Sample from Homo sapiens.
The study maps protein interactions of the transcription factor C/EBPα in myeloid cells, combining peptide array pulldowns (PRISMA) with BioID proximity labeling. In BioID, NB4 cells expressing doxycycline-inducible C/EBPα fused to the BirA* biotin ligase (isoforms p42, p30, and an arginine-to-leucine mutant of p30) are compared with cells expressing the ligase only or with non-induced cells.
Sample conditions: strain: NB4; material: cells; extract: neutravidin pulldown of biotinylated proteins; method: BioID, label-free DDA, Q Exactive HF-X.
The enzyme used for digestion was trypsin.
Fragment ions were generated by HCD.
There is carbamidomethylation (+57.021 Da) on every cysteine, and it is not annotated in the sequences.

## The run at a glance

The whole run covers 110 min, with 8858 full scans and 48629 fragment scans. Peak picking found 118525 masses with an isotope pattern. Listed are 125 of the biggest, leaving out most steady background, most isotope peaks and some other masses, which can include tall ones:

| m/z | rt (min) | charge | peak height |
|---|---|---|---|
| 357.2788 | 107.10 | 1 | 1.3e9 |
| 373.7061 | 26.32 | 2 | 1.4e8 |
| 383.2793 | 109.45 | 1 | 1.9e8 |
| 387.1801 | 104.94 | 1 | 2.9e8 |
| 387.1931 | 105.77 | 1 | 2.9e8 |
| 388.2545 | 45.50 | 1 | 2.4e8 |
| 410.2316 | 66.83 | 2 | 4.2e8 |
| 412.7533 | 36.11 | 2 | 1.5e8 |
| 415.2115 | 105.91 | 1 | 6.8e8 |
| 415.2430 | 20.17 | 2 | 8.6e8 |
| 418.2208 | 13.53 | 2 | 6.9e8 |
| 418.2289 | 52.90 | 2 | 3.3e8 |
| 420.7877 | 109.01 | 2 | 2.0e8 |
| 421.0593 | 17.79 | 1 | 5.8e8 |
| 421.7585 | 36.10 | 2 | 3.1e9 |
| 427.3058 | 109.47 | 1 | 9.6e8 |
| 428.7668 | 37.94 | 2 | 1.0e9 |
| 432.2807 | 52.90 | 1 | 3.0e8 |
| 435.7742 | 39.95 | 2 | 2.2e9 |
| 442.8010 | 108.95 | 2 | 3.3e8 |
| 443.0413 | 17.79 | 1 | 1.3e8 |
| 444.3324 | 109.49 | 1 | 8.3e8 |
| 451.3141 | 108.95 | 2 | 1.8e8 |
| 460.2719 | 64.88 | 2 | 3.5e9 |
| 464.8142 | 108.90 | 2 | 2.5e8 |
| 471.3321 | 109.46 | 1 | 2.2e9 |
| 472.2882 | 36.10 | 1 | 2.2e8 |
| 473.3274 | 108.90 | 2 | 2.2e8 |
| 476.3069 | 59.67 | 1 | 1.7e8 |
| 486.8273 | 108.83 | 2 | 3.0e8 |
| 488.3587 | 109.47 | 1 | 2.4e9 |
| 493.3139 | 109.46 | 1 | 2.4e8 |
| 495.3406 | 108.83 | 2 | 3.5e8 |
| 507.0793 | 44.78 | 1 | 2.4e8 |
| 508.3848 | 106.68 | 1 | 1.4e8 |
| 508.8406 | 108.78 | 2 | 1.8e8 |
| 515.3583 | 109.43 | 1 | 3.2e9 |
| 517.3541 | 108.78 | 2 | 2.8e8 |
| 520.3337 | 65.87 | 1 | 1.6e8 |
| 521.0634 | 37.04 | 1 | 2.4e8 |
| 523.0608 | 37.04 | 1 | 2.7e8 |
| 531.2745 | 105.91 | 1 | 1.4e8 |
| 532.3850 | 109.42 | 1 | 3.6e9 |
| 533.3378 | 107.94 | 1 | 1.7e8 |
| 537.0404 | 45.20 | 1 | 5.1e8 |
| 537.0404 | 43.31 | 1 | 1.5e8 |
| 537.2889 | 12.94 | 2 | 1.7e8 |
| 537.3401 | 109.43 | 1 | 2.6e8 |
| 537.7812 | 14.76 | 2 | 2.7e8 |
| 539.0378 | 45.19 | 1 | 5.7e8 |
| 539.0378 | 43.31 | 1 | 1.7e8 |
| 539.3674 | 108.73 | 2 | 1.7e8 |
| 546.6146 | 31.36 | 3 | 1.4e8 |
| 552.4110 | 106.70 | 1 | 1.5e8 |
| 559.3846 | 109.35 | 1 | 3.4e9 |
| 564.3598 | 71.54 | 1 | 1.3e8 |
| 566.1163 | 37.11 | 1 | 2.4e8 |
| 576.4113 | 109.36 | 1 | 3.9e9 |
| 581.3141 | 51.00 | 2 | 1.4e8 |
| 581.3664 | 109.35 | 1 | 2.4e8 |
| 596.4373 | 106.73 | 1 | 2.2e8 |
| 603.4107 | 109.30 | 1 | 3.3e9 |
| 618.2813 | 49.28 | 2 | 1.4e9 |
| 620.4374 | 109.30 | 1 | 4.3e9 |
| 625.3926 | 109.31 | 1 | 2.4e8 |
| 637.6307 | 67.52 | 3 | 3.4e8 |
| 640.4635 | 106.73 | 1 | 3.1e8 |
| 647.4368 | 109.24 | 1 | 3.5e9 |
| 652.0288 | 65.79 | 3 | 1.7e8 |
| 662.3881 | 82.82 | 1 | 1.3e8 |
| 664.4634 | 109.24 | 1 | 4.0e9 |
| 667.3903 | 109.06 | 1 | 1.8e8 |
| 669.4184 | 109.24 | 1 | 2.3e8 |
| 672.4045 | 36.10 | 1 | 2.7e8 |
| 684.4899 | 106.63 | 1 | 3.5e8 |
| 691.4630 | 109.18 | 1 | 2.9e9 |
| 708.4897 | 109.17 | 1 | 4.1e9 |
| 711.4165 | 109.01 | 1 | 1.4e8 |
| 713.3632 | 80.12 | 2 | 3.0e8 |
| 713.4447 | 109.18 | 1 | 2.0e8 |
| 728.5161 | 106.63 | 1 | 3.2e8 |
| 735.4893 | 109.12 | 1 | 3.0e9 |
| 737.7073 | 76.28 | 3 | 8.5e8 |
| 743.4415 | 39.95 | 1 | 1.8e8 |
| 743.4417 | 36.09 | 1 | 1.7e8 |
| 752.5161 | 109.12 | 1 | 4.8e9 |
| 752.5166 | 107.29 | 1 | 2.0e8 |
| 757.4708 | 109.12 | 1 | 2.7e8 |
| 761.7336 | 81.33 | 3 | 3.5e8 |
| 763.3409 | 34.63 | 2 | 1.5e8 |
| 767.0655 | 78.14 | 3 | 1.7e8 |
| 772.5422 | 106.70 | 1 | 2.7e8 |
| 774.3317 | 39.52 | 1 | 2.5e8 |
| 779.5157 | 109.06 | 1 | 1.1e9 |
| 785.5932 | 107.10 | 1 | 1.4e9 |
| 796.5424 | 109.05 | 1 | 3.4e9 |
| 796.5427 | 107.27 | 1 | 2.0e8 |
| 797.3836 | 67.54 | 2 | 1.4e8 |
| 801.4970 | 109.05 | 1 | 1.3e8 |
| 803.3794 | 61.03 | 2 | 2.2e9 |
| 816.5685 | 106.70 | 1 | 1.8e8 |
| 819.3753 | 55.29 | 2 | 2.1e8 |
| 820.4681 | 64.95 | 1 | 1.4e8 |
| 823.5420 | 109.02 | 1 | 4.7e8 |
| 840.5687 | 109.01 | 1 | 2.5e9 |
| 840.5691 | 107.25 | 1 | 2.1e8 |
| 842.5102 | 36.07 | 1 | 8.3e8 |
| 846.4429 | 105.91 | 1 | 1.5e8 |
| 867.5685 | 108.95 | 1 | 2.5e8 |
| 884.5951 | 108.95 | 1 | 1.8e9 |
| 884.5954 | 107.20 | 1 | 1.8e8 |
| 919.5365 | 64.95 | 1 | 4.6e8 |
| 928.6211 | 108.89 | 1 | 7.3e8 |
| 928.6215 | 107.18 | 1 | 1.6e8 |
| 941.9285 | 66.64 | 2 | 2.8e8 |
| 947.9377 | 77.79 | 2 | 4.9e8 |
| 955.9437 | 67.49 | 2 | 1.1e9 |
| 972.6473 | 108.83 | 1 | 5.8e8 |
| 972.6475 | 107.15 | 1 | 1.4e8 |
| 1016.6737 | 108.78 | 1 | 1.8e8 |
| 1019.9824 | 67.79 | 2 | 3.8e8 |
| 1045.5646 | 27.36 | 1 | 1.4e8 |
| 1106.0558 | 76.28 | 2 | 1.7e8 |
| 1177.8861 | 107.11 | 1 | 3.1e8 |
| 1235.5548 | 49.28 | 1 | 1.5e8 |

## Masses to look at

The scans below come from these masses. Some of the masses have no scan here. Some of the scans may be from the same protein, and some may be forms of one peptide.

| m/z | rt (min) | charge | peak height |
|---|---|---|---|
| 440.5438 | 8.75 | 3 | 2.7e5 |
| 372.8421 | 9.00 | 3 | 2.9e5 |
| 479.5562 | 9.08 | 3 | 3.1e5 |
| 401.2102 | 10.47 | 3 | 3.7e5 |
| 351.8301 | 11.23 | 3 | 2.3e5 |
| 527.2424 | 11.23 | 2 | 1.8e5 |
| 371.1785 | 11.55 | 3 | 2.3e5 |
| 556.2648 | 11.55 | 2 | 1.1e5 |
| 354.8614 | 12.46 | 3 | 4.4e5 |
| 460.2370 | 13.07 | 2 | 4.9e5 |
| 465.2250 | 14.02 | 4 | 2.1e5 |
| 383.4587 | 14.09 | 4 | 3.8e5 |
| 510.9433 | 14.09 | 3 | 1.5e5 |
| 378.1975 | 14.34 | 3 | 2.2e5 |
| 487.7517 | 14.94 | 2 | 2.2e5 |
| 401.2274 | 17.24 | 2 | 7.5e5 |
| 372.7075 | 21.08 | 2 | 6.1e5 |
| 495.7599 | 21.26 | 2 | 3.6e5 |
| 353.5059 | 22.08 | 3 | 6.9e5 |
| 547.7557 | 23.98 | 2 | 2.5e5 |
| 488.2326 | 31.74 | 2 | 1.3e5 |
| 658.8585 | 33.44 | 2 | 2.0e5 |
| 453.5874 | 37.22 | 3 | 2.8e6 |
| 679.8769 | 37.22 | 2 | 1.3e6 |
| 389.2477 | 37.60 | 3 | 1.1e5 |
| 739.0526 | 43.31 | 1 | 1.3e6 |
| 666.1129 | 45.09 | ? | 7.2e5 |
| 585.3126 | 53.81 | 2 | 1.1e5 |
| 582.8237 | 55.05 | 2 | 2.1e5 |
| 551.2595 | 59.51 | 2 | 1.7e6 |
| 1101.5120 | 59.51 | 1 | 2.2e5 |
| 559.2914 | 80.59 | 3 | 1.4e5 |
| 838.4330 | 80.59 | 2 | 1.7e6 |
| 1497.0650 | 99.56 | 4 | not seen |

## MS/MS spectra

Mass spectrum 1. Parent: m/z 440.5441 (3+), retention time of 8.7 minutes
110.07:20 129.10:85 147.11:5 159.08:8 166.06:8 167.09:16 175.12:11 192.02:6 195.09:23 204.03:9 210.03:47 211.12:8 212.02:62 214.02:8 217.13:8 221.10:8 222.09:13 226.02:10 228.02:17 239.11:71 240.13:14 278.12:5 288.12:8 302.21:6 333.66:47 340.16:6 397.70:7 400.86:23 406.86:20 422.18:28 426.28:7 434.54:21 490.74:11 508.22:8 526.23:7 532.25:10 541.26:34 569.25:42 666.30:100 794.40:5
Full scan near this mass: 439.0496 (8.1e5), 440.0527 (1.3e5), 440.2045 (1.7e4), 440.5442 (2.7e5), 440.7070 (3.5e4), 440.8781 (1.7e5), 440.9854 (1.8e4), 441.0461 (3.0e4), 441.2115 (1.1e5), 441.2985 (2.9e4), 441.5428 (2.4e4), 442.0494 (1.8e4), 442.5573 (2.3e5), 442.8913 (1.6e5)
Ranking:
1. THTGEKPFSCR, confident
Peak annotations:
666.30	y(5)
239.11	b(2)
333.66	y(5)²⁺
569.25	y(4)
541.26	y(9)²⁺
422.18	y(3)
434.54	parent-H2O³⁺
406.86	y(10)³⁺
110.07	imm. H
175.12	y(1)
490.74	y(8)²⁺
532.25	y(9)-H2O²⁺
211.12	a(2)
508.22	b(5)-H2O
221.10	b(2)-H2O
288.12	TGE internal
159.08	TG internal
397.70	y(6)²⁺
526.23	b(5)
340.16	b(3)
794.40	y(6)

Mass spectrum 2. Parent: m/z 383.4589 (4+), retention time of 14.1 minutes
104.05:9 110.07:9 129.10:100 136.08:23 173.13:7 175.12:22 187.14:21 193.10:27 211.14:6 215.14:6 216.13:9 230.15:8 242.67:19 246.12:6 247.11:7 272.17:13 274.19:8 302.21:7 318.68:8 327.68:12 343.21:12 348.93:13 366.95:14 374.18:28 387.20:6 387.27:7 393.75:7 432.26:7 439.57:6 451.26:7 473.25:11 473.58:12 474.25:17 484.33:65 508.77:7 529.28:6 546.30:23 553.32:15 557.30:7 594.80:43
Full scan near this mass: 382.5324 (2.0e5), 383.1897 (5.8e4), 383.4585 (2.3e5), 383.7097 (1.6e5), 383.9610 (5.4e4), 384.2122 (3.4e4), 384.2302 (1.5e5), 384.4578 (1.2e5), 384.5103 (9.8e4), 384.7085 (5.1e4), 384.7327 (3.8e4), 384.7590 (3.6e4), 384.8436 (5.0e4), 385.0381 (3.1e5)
Ranking:
1. LTKGDDDSSKPIVR, confident
Peak annotations:
484.33	y(4)
594.80	y(11)²⁺
175.12	y(1)
187.14	a(2)
242.67	y(4)²⁺
473.58	y(13)³⁺ 13C
473.25	y(13)³⁺
274.19	y(2)
451.26	y(8)²⁺
393.75	y(7)²⁺
508.77	y(9)²⁺
387.27	y(3)
215.14	b(2)
439.57	y(12)³⁺

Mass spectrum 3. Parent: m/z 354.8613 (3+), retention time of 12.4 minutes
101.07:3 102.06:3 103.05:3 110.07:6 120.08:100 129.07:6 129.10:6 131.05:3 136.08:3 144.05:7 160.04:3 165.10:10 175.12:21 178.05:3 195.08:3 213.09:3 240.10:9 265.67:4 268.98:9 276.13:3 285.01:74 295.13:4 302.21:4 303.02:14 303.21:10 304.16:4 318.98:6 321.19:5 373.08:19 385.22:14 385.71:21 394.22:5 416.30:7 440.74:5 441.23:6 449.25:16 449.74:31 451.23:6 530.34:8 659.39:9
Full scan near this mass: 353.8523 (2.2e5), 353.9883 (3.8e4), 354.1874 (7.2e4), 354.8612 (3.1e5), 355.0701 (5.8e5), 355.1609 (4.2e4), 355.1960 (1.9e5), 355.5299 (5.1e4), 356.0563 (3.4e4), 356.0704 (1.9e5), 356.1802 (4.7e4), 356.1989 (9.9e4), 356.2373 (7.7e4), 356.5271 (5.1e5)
Ranking:
1. FQQENLKR, confident
Peak annotations:
120.08	imm. F
449.74	y(7)-NH3²⁺
385.71	y(6)-NH3²⁺
175.12	y(1)
449.25	y(7)-H2O²⁺
385.22	y(6)-H2O²⁺
303.21	y(2)
659.39	y(5)
530.34	y(4)
416.30	y(3)
321.19	y(5)-H2O²⁺
394.22	y(6)²⁺
265.67	y(4)²⁺
101.07	imm. Q
276.13	b(2)
102.06	imm. E

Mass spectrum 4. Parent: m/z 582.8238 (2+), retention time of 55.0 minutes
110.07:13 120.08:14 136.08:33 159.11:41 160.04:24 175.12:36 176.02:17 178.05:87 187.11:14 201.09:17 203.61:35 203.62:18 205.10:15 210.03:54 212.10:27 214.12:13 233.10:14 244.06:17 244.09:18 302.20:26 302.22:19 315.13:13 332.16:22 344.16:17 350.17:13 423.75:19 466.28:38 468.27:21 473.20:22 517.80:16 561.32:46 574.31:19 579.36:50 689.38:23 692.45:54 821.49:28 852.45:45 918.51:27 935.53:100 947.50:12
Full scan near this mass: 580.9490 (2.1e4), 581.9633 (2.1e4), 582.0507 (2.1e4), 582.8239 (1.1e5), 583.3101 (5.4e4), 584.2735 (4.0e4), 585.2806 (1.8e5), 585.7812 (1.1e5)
Ranking: none found

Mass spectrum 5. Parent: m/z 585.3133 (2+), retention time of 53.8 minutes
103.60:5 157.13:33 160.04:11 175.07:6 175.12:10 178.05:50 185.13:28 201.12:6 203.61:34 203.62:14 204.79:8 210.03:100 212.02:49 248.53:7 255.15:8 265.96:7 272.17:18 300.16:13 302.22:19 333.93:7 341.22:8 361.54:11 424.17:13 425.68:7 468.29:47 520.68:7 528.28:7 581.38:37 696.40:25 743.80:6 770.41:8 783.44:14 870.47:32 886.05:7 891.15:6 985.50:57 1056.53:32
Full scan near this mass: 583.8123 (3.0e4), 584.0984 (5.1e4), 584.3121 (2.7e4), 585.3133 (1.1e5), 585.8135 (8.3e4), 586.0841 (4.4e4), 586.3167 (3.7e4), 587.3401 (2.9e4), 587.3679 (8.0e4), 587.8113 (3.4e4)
Ranking:
1. LADSSDLPVPR, confident
Peak annotations:
985.50	y(9)
468.29	y(4)
581.38	y(5)
157.13	a(2)
1056.53	y(10)
870.47	y(8)
185.13	b(2)
696.40	y(6)
272.17	y(2)
783.44	y(7)
300.16	b(3)
175.12	y(1)
255.15	y(2)-NH3
175.07	SS internal

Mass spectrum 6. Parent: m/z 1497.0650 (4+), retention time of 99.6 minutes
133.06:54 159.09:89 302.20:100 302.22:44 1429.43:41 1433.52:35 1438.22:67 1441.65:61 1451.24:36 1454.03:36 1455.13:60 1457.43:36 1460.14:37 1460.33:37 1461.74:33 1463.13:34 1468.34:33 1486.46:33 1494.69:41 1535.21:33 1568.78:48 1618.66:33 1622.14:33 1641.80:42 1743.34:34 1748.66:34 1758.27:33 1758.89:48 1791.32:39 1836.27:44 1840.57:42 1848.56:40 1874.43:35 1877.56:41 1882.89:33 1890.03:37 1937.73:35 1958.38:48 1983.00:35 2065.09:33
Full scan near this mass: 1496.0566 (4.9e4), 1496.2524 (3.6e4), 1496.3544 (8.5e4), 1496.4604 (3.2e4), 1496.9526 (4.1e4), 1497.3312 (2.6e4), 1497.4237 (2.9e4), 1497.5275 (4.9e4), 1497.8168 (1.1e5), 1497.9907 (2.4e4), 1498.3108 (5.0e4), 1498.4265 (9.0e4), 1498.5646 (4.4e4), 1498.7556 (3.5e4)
Ranking: no confident match

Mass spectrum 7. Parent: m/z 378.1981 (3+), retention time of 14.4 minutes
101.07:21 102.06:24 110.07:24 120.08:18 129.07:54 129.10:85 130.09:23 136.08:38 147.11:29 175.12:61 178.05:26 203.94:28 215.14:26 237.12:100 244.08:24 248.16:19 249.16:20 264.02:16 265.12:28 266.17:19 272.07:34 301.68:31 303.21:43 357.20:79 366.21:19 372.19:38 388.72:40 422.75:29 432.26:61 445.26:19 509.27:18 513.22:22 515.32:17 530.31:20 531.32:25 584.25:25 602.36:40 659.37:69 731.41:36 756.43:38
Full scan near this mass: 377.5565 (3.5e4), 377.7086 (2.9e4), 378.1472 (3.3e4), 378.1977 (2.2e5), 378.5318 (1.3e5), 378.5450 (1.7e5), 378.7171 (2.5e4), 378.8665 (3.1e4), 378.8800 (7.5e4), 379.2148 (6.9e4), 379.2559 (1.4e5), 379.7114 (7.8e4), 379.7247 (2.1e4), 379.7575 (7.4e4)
Ranking:
1. QCIEAVEKR, confident
Peak annotations:
357.20	y(6)-H2O²⁺
175.12	y(1)
432.26	y(3)
303.21	y(2)
602.36	y(5)
372.19	parent-H2O³⁺
731.41	y(6)
272.07	b(2)-NH3
301.68	y(5)²⁺
422.75	y(7)²⁺
531.32	y(4)
584.25	b(5)-H2O
102.06	imm. E
513.22	b(4)-H2O
101.07	a(1)
366.21	y(6)²⁺
266.17	y(4)²⁺

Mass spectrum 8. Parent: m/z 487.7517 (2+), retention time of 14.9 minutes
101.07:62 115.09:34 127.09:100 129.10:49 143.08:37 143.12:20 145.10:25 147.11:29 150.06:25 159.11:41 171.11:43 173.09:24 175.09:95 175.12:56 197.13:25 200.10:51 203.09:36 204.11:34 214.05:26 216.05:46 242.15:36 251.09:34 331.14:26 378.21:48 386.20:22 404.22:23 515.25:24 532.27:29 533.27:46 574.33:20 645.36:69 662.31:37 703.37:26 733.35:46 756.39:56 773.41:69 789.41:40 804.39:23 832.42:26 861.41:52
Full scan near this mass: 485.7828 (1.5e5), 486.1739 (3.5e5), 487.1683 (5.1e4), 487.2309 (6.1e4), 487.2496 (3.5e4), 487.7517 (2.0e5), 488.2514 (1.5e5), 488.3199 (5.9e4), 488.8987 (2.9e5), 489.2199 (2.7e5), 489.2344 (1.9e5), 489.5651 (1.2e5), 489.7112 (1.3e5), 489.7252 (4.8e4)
Ranking:
1. LGAAEASAER, confident
Peak annotations:
175.12	y(1)
861.41	y(9)
200.10	GAA internal
533.27	y(5)
733.35	y(7)
171.11	b(2)
662.31	y(6)
242.15	b(3)
804.39	y(8)
143.12	a(2)

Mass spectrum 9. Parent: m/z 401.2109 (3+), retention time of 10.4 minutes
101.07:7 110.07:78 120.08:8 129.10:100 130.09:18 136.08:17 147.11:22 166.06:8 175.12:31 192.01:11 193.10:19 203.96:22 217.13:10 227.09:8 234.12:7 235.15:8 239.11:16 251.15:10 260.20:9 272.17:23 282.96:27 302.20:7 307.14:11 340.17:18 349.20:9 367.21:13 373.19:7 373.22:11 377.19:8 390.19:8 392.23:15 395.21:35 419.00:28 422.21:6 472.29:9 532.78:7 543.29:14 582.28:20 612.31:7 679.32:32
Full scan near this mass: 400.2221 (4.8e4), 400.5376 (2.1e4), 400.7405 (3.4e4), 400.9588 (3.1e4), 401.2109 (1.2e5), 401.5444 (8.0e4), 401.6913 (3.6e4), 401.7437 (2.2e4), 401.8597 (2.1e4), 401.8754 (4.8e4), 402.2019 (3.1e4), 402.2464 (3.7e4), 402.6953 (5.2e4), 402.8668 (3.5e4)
Ranking:
1. HTGVKPFQCK, confident
Peak annotations:
129.10	y(1)-H2O
110.07	imm. H
395.21	b(4)
679.32	y(5)
147.11	y(1)
340.17	y(5)²⁺
130.09	y(1)-NH3
239.11	b(2)
367.21	a(4)
307.14	y(2)
472.29	VKPF internal
120.08	imm. F
377.19	b(4)-H2O
101.07	imm. Q
373.19	PFQ internal
532.78	y(9)²⁺

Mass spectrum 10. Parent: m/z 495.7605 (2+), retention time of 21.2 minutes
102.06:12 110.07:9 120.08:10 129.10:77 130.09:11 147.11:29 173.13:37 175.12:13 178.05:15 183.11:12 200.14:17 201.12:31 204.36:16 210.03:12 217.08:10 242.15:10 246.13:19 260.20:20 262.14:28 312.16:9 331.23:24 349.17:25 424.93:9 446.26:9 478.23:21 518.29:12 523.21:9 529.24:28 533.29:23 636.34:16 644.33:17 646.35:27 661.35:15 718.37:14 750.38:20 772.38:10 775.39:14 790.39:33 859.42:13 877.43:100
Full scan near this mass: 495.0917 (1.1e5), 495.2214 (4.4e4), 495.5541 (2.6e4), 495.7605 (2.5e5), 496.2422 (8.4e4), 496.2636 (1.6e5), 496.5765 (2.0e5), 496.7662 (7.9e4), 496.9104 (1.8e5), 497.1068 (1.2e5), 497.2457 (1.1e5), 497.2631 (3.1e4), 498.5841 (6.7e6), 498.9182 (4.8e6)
Ranking:
1. ISEQSDAKL, confident
Peak annotations:
877.43	y(8)
173.13	a(2)
790.39	y(7)
201.12	b(2)
331.23	y(3)
533.29	y(5)
260.20	y(2)
644.33	y(6)-NH3
200.14	AK internal
661.35	y(6)
859.42	b(8)
102.06	imm. E
183.11	b(2)-H2O
772.38	y(7)-H2O
217.08	SE internal
312.16	b(3)-H2O
446.26	y(4)

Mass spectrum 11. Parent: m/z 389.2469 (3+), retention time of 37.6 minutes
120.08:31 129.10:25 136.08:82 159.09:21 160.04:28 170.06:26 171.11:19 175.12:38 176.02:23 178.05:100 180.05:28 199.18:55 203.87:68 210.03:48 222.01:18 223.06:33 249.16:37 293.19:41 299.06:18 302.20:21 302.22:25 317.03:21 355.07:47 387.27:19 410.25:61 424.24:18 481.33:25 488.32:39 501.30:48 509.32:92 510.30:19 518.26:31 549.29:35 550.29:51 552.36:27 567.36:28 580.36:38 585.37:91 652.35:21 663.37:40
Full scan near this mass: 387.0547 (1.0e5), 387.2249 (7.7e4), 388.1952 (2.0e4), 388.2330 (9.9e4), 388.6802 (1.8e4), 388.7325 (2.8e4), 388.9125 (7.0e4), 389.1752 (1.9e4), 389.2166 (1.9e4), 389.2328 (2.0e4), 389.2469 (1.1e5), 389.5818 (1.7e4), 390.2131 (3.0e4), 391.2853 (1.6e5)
Ranking:
1. RVPGVAPTLVR via the M+1 peak, confident
Peak annotations:
509.32	b(5)
585.37	y(5)
410.25	b(4)
293.19	y(5)²⁺
488.32	y(4)
175.12	y(1)
580.36	b(6)
567.36	y(5)-H2O
552.36	a(6)
481.33	a(5)
387.27	y(3)

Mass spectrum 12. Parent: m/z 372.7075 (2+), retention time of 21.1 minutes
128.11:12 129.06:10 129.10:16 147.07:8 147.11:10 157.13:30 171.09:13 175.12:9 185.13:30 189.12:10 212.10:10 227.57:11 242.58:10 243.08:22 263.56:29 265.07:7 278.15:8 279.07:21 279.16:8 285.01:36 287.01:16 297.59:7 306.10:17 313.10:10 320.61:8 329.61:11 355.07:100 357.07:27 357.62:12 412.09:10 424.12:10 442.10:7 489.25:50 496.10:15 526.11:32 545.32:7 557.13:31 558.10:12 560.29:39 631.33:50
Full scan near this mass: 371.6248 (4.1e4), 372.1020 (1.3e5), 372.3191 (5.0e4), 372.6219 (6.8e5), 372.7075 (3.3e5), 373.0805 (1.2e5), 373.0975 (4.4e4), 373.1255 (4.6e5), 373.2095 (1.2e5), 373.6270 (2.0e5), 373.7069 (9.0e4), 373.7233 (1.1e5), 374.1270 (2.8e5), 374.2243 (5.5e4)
Ranking:
1. IAAPNMK, confident
Peak annotations:
631.33	y(6)
489.25	y(4)
560.29	y(5)
185.13	b(2)
157.13	a(2)
129.10	y(1)-H2O
147.11	y(1)
278.15	y(2)

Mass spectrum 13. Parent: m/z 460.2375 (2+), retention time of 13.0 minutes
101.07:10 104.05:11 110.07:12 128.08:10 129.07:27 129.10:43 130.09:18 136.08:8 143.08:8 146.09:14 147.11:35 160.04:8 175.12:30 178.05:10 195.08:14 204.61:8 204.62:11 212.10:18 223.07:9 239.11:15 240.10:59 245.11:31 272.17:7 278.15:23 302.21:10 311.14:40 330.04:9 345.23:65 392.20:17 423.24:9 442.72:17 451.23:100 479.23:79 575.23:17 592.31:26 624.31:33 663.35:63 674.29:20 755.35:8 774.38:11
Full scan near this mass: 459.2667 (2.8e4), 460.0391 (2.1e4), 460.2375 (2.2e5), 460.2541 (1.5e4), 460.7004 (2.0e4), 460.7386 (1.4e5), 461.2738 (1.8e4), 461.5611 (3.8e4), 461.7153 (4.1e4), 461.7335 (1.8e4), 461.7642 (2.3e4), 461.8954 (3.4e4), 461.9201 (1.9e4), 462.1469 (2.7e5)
Ranking:
1. QQALSNMK, confident
Peak annotations:
451.23	parent-H2O²⁺
479.23	y(4)
663.35	y(6)
240.10	b(2)-NH3
129.10	y(1)-H2O
311.14	b(3)-NH3
147.11	y(1)
624.31	b(6)-H2O
592.31	y(5)
278.15	y(2)
130.09	y(1)-NH3
392.20	y(3)
239.11	b(2)-H2O
104.05	imm. M
774.38	y(7)-NH3
101.07	a(1)
423.24	b(4)-H2O
755.35	b(7)-H2O

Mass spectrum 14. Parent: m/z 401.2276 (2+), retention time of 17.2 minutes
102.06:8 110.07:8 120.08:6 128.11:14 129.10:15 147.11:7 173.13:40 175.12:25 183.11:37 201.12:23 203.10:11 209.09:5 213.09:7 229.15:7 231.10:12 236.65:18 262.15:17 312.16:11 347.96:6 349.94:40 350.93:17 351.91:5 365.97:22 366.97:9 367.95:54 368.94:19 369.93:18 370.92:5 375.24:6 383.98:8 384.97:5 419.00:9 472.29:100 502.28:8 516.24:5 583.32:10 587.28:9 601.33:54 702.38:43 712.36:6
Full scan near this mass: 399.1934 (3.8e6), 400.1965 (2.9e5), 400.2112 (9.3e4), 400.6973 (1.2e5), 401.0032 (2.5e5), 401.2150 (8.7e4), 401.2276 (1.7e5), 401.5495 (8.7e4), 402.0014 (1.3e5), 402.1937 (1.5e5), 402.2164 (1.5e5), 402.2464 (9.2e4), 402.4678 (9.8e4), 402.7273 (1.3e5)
Ranking:
1. VTEPISR, confident
Peak annotations:
472.29	y(4)
601.33	y(5)
702.38	y(6)
173.13	a(2)
183.11	b(2)-H2O
175.12	y(1)
201.12	b(2)
236.65	y(4)²⁺
262.15	y(2)
231.10	TE internal
312.16	b(3)-H2O
203.10	TE-CO internal
583.32	y(5)-H2O
102.06	imm. E
213.09	TE-H2O internal
375.24	y(3)

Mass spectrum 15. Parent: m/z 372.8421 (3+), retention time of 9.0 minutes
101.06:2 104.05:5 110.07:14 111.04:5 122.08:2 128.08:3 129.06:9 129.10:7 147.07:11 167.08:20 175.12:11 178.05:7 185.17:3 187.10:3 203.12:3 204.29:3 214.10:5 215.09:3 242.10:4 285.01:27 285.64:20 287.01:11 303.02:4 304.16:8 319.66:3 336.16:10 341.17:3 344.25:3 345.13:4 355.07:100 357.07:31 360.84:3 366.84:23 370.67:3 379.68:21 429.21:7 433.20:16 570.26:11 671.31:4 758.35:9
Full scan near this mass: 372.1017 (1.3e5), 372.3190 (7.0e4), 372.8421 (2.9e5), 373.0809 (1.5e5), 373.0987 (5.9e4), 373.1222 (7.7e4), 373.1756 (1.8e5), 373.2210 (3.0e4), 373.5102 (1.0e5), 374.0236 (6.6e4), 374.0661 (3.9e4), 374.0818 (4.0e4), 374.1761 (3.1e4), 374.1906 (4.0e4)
Ranking:
1. QMVSTHEER, confident
Peak annotations:
366.84	parent-H2O³⁺
379.68	y(6)²⁺
285.64	y(4)²⁺
433.20	y(3)
110.07	imm. H
175.12	y(1)
570.26	y(4)
336.16	y(5)²⁺
758.35	y(6)
304.16	y(2)
429.21	y(7)²⁺
104.05	imm. M
242.10	b(2)-H2O
671.31	y(5)
370.67	y(6)-H2O²⁺
341.17	b(3)-H2O

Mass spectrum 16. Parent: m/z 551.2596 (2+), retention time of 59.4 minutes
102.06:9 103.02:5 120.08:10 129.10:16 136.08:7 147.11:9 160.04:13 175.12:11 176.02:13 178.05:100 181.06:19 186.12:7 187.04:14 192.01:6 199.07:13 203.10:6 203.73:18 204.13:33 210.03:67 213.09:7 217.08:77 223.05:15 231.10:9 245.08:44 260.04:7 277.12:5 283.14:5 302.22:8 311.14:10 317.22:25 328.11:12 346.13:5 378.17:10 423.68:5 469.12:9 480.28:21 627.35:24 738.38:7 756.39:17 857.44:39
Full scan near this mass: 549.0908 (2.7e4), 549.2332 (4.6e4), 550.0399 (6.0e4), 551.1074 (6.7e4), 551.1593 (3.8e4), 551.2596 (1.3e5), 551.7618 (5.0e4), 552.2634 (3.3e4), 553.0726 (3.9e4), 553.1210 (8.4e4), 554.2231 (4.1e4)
Ranking:
1. DETEFYLGK, confident
Peak annotations:
217.08	a(2)
245.08	b(2)
857.44	y(7)
204.13	y(2)
317.22	y(3)
627.35	y(5)
480.28	y(4)
756.39	y(6)
129.10	y(1)-H2O
328.11	b(3)-H2O
120.08	imm. F
378.17	TEF internal
311.14	FY internal
231.10	ET internal
102.06	imm. E
147.11	y(1)
186.12	y(2)-H2O
738.38	y(6)-H2O
213.09	ET-H2O internal
136.08	imm. Y
203.10	ET-CO internal
277.12	EF internal
283.14	FY-CO internal
346.13	b(3)

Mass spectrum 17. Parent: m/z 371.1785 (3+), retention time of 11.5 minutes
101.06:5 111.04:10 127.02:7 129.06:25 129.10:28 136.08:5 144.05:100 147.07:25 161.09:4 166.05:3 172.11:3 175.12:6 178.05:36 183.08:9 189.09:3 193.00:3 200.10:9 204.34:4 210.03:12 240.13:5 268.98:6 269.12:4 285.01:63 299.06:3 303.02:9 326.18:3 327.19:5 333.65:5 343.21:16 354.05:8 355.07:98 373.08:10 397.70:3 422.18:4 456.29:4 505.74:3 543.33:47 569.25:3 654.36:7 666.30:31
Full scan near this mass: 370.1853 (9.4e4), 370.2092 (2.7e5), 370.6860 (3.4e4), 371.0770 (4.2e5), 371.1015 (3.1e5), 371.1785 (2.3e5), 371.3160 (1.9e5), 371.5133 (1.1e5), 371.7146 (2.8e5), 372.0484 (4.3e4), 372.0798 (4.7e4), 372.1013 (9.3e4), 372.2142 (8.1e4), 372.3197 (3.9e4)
Ranking:
1. TSEKPFSCR, fairly confident
Peak annotations:
666.30	y(5)
175.12	y(1)
333.65	y(5)²⁺
161.09	a(2)
422.18	y(3)
505.74	y(8)²⁺
189.09	b(2)
569.25	y(4)
397.70	y(6)²⁺

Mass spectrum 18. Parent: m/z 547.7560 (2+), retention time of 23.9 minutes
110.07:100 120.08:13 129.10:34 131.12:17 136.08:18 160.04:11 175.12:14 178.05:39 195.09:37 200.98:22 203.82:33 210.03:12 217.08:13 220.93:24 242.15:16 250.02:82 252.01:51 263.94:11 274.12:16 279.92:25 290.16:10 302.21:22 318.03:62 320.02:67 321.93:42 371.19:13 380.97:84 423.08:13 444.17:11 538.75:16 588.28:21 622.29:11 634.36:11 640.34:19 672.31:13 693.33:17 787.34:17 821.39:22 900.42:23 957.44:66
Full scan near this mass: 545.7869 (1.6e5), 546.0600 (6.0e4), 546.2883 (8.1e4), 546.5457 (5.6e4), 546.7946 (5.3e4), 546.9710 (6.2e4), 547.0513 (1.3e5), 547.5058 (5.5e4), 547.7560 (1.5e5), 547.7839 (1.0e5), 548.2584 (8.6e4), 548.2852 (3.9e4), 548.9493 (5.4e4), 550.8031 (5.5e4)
Ranking:
1. LCQAFENGR, fairly confident
Peak annotations:
821.39	y(7)
693.33	y(6)
274.12	b(2)
538.75	parent-H2O²⁺
175.12	y(1)
120.08	imm. F
622.29	y(5)

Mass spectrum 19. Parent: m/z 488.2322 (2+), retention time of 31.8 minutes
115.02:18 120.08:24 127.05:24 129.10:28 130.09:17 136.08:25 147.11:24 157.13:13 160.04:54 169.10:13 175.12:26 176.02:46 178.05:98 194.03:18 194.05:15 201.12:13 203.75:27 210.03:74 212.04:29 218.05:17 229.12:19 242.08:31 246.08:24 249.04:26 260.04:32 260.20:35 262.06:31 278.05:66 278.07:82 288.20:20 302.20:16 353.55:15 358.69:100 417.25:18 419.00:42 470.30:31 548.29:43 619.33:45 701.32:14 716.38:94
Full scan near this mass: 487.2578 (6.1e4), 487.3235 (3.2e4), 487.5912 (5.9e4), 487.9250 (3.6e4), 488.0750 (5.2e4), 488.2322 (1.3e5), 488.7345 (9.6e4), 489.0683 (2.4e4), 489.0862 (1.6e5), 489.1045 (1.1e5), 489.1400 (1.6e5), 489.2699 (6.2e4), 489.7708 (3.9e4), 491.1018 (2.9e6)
Ranking:
1. GSDPAMELR, confident
Peak annotations:
358.69	y(6)²⁺
716.38	y(6)
619.33	y(5)
548.29	y(4)
242.08	b(3)-H2O
175.12	y(1)
127.05	b(2)-H2O
288.20	y(2)
417.25	y(3)

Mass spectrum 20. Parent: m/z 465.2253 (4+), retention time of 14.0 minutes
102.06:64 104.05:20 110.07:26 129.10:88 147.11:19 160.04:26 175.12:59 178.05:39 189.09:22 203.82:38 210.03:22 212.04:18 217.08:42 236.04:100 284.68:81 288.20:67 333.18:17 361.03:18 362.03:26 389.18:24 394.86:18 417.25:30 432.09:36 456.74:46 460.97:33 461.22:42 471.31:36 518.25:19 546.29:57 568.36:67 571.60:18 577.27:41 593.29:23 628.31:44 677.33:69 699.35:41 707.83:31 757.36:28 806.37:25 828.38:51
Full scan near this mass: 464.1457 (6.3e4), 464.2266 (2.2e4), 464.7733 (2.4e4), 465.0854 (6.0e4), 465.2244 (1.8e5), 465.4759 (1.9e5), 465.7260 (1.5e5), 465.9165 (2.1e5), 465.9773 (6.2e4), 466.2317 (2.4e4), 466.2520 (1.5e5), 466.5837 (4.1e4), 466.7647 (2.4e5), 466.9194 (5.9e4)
Ranking:
1. KSEVNDKNHEMEEIR, confident
Peak annotations:
677.33	y(5)
288.20	y(2)
102.06	imm. E
175.12	y(1)
546.29	y(4)
461.22	parent-NH3⁴⁺ 13C
577.27	y(14)³⁺
460.97	parent-NH3⁴⁺
707.83	y(11)²⁺
417.25	y(3)
757.36	y(12)²⁺
110.07	imm. H
806.37	y(6)
593.29	y(9)²⁺
104.05	imm. M
518.25	b(9)-NH3²⁺
Apparently also in the isolation window: RNEIDAEPPAKR (3+, m/z 465.92): y(4) 471.31, y(5) 568.36, b(5) 628.31, b(6) 699.35, b(7) 828.38

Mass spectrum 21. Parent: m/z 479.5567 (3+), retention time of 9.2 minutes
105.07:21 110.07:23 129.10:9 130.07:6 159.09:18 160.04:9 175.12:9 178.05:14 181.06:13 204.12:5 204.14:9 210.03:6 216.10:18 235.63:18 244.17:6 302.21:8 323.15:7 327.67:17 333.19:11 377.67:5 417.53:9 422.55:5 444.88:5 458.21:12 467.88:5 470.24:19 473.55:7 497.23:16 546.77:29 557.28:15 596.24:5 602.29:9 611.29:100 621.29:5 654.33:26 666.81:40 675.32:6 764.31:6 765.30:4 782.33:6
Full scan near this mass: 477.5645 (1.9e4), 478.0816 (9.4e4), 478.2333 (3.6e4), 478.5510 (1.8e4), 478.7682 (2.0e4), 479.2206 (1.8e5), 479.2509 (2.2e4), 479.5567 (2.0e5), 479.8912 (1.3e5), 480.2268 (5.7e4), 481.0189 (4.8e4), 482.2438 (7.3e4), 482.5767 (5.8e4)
Ranking:
1. SQEVTRDEESTR, fairly confident
Peak annotations:
611.29	y(10)²⁺
666.81	y(11)-NH3²⁺
546.77	y(9)²⁺
216.10	b(2)
497.23	y(8)²⁺
602.29	y(10)-H2O²⁺
175.12	y(1)
675.32	y(11)²⁺
621.29	y(5)
Apparently also in the isolation window: ANHEGSWPSHGTR (3+, m/z 479.22): b(3) 323.15, y(3) 333.19, y(4) 470.24, y(5) 557.28, b(6) 596.24, y(6) 654.33, b(7) 782.33

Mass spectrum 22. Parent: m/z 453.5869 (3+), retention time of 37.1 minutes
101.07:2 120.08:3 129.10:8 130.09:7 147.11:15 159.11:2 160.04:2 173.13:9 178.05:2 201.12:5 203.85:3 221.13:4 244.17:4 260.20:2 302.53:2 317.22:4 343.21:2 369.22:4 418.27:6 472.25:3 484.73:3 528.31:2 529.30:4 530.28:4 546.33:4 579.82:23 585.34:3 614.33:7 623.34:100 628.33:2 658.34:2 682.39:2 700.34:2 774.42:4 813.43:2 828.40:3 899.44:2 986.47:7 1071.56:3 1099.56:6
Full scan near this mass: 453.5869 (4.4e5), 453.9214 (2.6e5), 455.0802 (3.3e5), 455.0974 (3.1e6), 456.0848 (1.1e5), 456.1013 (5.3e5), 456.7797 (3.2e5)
Ranking:
1. ISVREPMQTGIK, confident
Peak annotations:
623.34	y(11)²⁺
579.82	y(10)²⁺
147.11	y(1)
173.13	a(2)
129.10	y(1)-H2O
130.09	y(1)-NH3
614.33	y(11)-H2O²⁺
418.27	y(4)
1099.56	b(10)
201.12	b(2)
317.22	y(3)
774.42	y(7)
530.28	y(9)²⁺
546.33	y(5)
529.30	y(5)-NH3
1071.56	a(10)
585.34	b(5)
472.25	SVRE internal
159.11	y(3)²⁺
101.07	imm. Q
260.20	y(2)
343.21	SVR internal
682.39	b(6)
528.31	y(5)-H2O
813.43	b(7)

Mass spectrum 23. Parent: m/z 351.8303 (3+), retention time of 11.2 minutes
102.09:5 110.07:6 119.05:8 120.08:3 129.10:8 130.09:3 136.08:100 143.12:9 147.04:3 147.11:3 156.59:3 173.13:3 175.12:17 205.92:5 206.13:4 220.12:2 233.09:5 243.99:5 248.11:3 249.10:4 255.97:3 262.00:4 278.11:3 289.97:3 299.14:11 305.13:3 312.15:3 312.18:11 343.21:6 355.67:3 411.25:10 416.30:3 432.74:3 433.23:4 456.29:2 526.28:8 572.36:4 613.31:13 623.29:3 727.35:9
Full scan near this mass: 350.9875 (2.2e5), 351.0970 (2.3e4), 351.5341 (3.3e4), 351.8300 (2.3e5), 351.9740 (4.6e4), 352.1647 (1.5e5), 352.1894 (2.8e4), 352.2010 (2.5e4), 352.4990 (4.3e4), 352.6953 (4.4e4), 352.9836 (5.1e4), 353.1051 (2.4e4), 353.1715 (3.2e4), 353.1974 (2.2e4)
Ranking:
1. YYNSDVHR, confident
Peak annotations:
136.08	imm. Y
175.12	y(1)
613.31	y(5)
299.14	a(2)
312.18	y(2)
411.25	y(3)
727.35	y(6)
526.28	y(4)
110.07	imm. H
206.13	y(3)²⁺
355.67	y(6)-NH3²⁺
156.59	y(2)²⁺
278.11	YN internal

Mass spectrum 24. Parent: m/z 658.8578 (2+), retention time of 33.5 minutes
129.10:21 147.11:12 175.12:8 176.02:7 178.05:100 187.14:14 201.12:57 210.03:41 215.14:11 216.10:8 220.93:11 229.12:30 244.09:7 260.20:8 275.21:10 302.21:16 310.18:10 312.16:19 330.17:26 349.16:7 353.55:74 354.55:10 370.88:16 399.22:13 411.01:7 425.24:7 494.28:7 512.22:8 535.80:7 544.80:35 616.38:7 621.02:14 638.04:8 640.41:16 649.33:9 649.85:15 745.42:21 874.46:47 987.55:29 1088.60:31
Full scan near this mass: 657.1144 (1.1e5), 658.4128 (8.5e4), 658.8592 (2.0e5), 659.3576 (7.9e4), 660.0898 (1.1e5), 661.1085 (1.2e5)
Ranking:
1. DLTLEENQVKK, confident
Peak annotations:
201.12	a(2)
874.46	y(7)
544.80	y(9)²⁺
1088.60	y(9)
229.12	b(2)
987.55	y(8)
330.17	b(3)
745.42	y(6)
129.10	y(1)-H2O
312.16	b(3)-H2O
649.85	parent-H2O²⁺
187.14	LT-CO internal
147.11	y(1)
215.14	LT internal
275.21	y(2)
216.10	EN-CO internal
616.38	y(5)
425.24	b(4)-H2O
244.09	EN internal
535.80	y(9)-H2O²⁺
494.28	y(8)²⁺

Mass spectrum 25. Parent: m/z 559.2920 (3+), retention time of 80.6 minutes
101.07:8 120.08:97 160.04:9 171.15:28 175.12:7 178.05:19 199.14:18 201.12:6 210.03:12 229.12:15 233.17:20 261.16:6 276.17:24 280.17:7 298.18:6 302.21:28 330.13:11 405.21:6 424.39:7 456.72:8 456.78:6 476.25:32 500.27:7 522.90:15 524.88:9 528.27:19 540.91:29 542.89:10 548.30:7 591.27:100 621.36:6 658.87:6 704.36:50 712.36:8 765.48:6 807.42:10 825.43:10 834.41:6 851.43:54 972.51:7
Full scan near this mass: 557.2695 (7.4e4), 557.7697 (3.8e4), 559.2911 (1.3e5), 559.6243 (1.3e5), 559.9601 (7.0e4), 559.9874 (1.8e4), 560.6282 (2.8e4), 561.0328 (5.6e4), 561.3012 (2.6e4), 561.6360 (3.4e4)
Ranking:
1. VVEEAPSIFLDAETR, confident
Peak annotations:
591.27	y(5)
120.08	imm. F
851.43	y(7)
704.36	y(6)
476.25	y(4)
171.15	a(2)
276.17	y(2)
233.17	IF-CO internal
528.27	b(5)
199.14	b(2)
229.12	VE internal
330.13	EEA internal
807.42	b(8)-H2O
825.43	b(8)
712.36	b(7)
500.27	a(5)
972.51	b(9)
175.12	y(1)
280.17	PSI-H2O internal
405.21	y(3)
201.12	SI internal
298.18	PSI internal
261.16	IF internal

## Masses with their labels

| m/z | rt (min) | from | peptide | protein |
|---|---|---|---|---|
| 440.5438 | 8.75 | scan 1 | THTGEKPFSCR | a variant or close relative of WT1 |
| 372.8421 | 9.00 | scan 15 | QMVSTHEER | CWF19L2 |
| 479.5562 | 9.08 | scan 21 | SQEVTRDEESTR | BAG1 |
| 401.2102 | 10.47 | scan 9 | HTGVKPFQCK | WT1 (or a close relative) |
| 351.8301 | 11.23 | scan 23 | YYNSDVHR | SRM |
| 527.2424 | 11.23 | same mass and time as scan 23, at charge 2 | YYNSDVHR | SRM |
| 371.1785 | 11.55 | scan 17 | TSEKPFSCR | WT1 (or a close relative) |
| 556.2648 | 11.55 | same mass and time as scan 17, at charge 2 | TSEKPFSCR | WT1 (or a close relative) |
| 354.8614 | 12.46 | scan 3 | FQQENLKR | PIK3AP1 |
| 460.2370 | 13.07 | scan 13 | QQALSNMK | ARHGAP15 |
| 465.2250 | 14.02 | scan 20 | KSEVNDKNHEMEEIR | SMC1A |
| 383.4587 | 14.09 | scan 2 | LTKGDDDSSKPIVR | GPALPP1 |
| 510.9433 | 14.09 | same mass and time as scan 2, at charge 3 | LTKGDDDSSKPIVR | GPALPP1 |
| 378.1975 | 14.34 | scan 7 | QCIEAVEKR | ARHGAP15 |
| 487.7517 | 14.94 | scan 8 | LGAAEASAER | WT1 |
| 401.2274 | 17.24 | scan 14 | VTEPISR | ARHGAP15 |
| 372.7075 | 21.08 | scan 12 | IAAPNMK | SMC1A |
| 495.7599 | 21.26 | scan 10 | ISEQSDAKL | ATP5F1A |
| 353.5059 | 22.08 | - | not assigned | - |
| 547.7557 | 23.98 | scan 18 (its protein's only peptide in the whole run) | LCQAFENGR | GMIP (rests on one peptide) |
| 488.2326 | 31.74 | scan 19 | GSDPAMELR | SIN3B |
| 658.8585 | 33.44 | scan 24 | DLTLEENQVKK | SMC1A |
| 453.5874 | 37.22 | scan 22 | ISVREPMQTGIK | ATP5F1A |
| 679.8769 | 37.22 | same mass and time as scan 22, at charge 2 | ISVREPMQTGIK | ATP5F1A |
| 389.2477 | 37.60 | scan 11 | RVPGVAPTLVR via the M+1 peak | WT1 (or a close relative) |
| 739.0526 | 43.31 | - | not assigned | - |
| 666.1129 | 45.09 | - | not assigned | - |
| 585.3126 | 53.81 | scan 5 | LADSSDLPVPR | NPAT |
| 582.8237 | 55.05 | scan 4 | not assigned | - |
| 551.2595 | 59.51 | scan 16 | DETEFYLGK | RPL35A |
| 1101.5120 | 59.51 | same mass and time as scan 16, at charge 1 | DETEFYLGK | RPL35A |
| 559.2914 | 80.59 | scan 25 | VVEEAPSIFLDAETR | PCCA |
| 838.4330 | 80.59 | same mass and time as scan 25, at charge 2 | VVEEAPSIFLDAETR | PCCA |
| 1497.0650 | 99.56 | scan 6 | not assigned | - |

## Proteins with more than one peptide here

- Scans 1, 8, 9, 11 and 17: 5 peptides of Isoform 7 of Wilms tumor protein (WT1, P19544-7) or of its close relatives.
- Scans 7, 13 and 14: 3 peptides of Rho GTPase-activating protein 15 (ARHGAP15, Q53QZ3). These scans cover residues 52-58, 122-129 and 300-308 of its 475 residues.
- Scans 10 and 22: 2 peptides of ATP synthase F(1) complex subunit alpha, mitochondrial (ATP5F1A, P25705). These scans cover residues 183-194 and 532-540 of its 553 residues.
- Scans 12, 20 and 24: 3 peptides of Structural maintenance of chromosomes protein 1A (SMC1A, Q14683). These scans cover residues 364-374, 881-895 and 1020-1026 of its 1233 residues.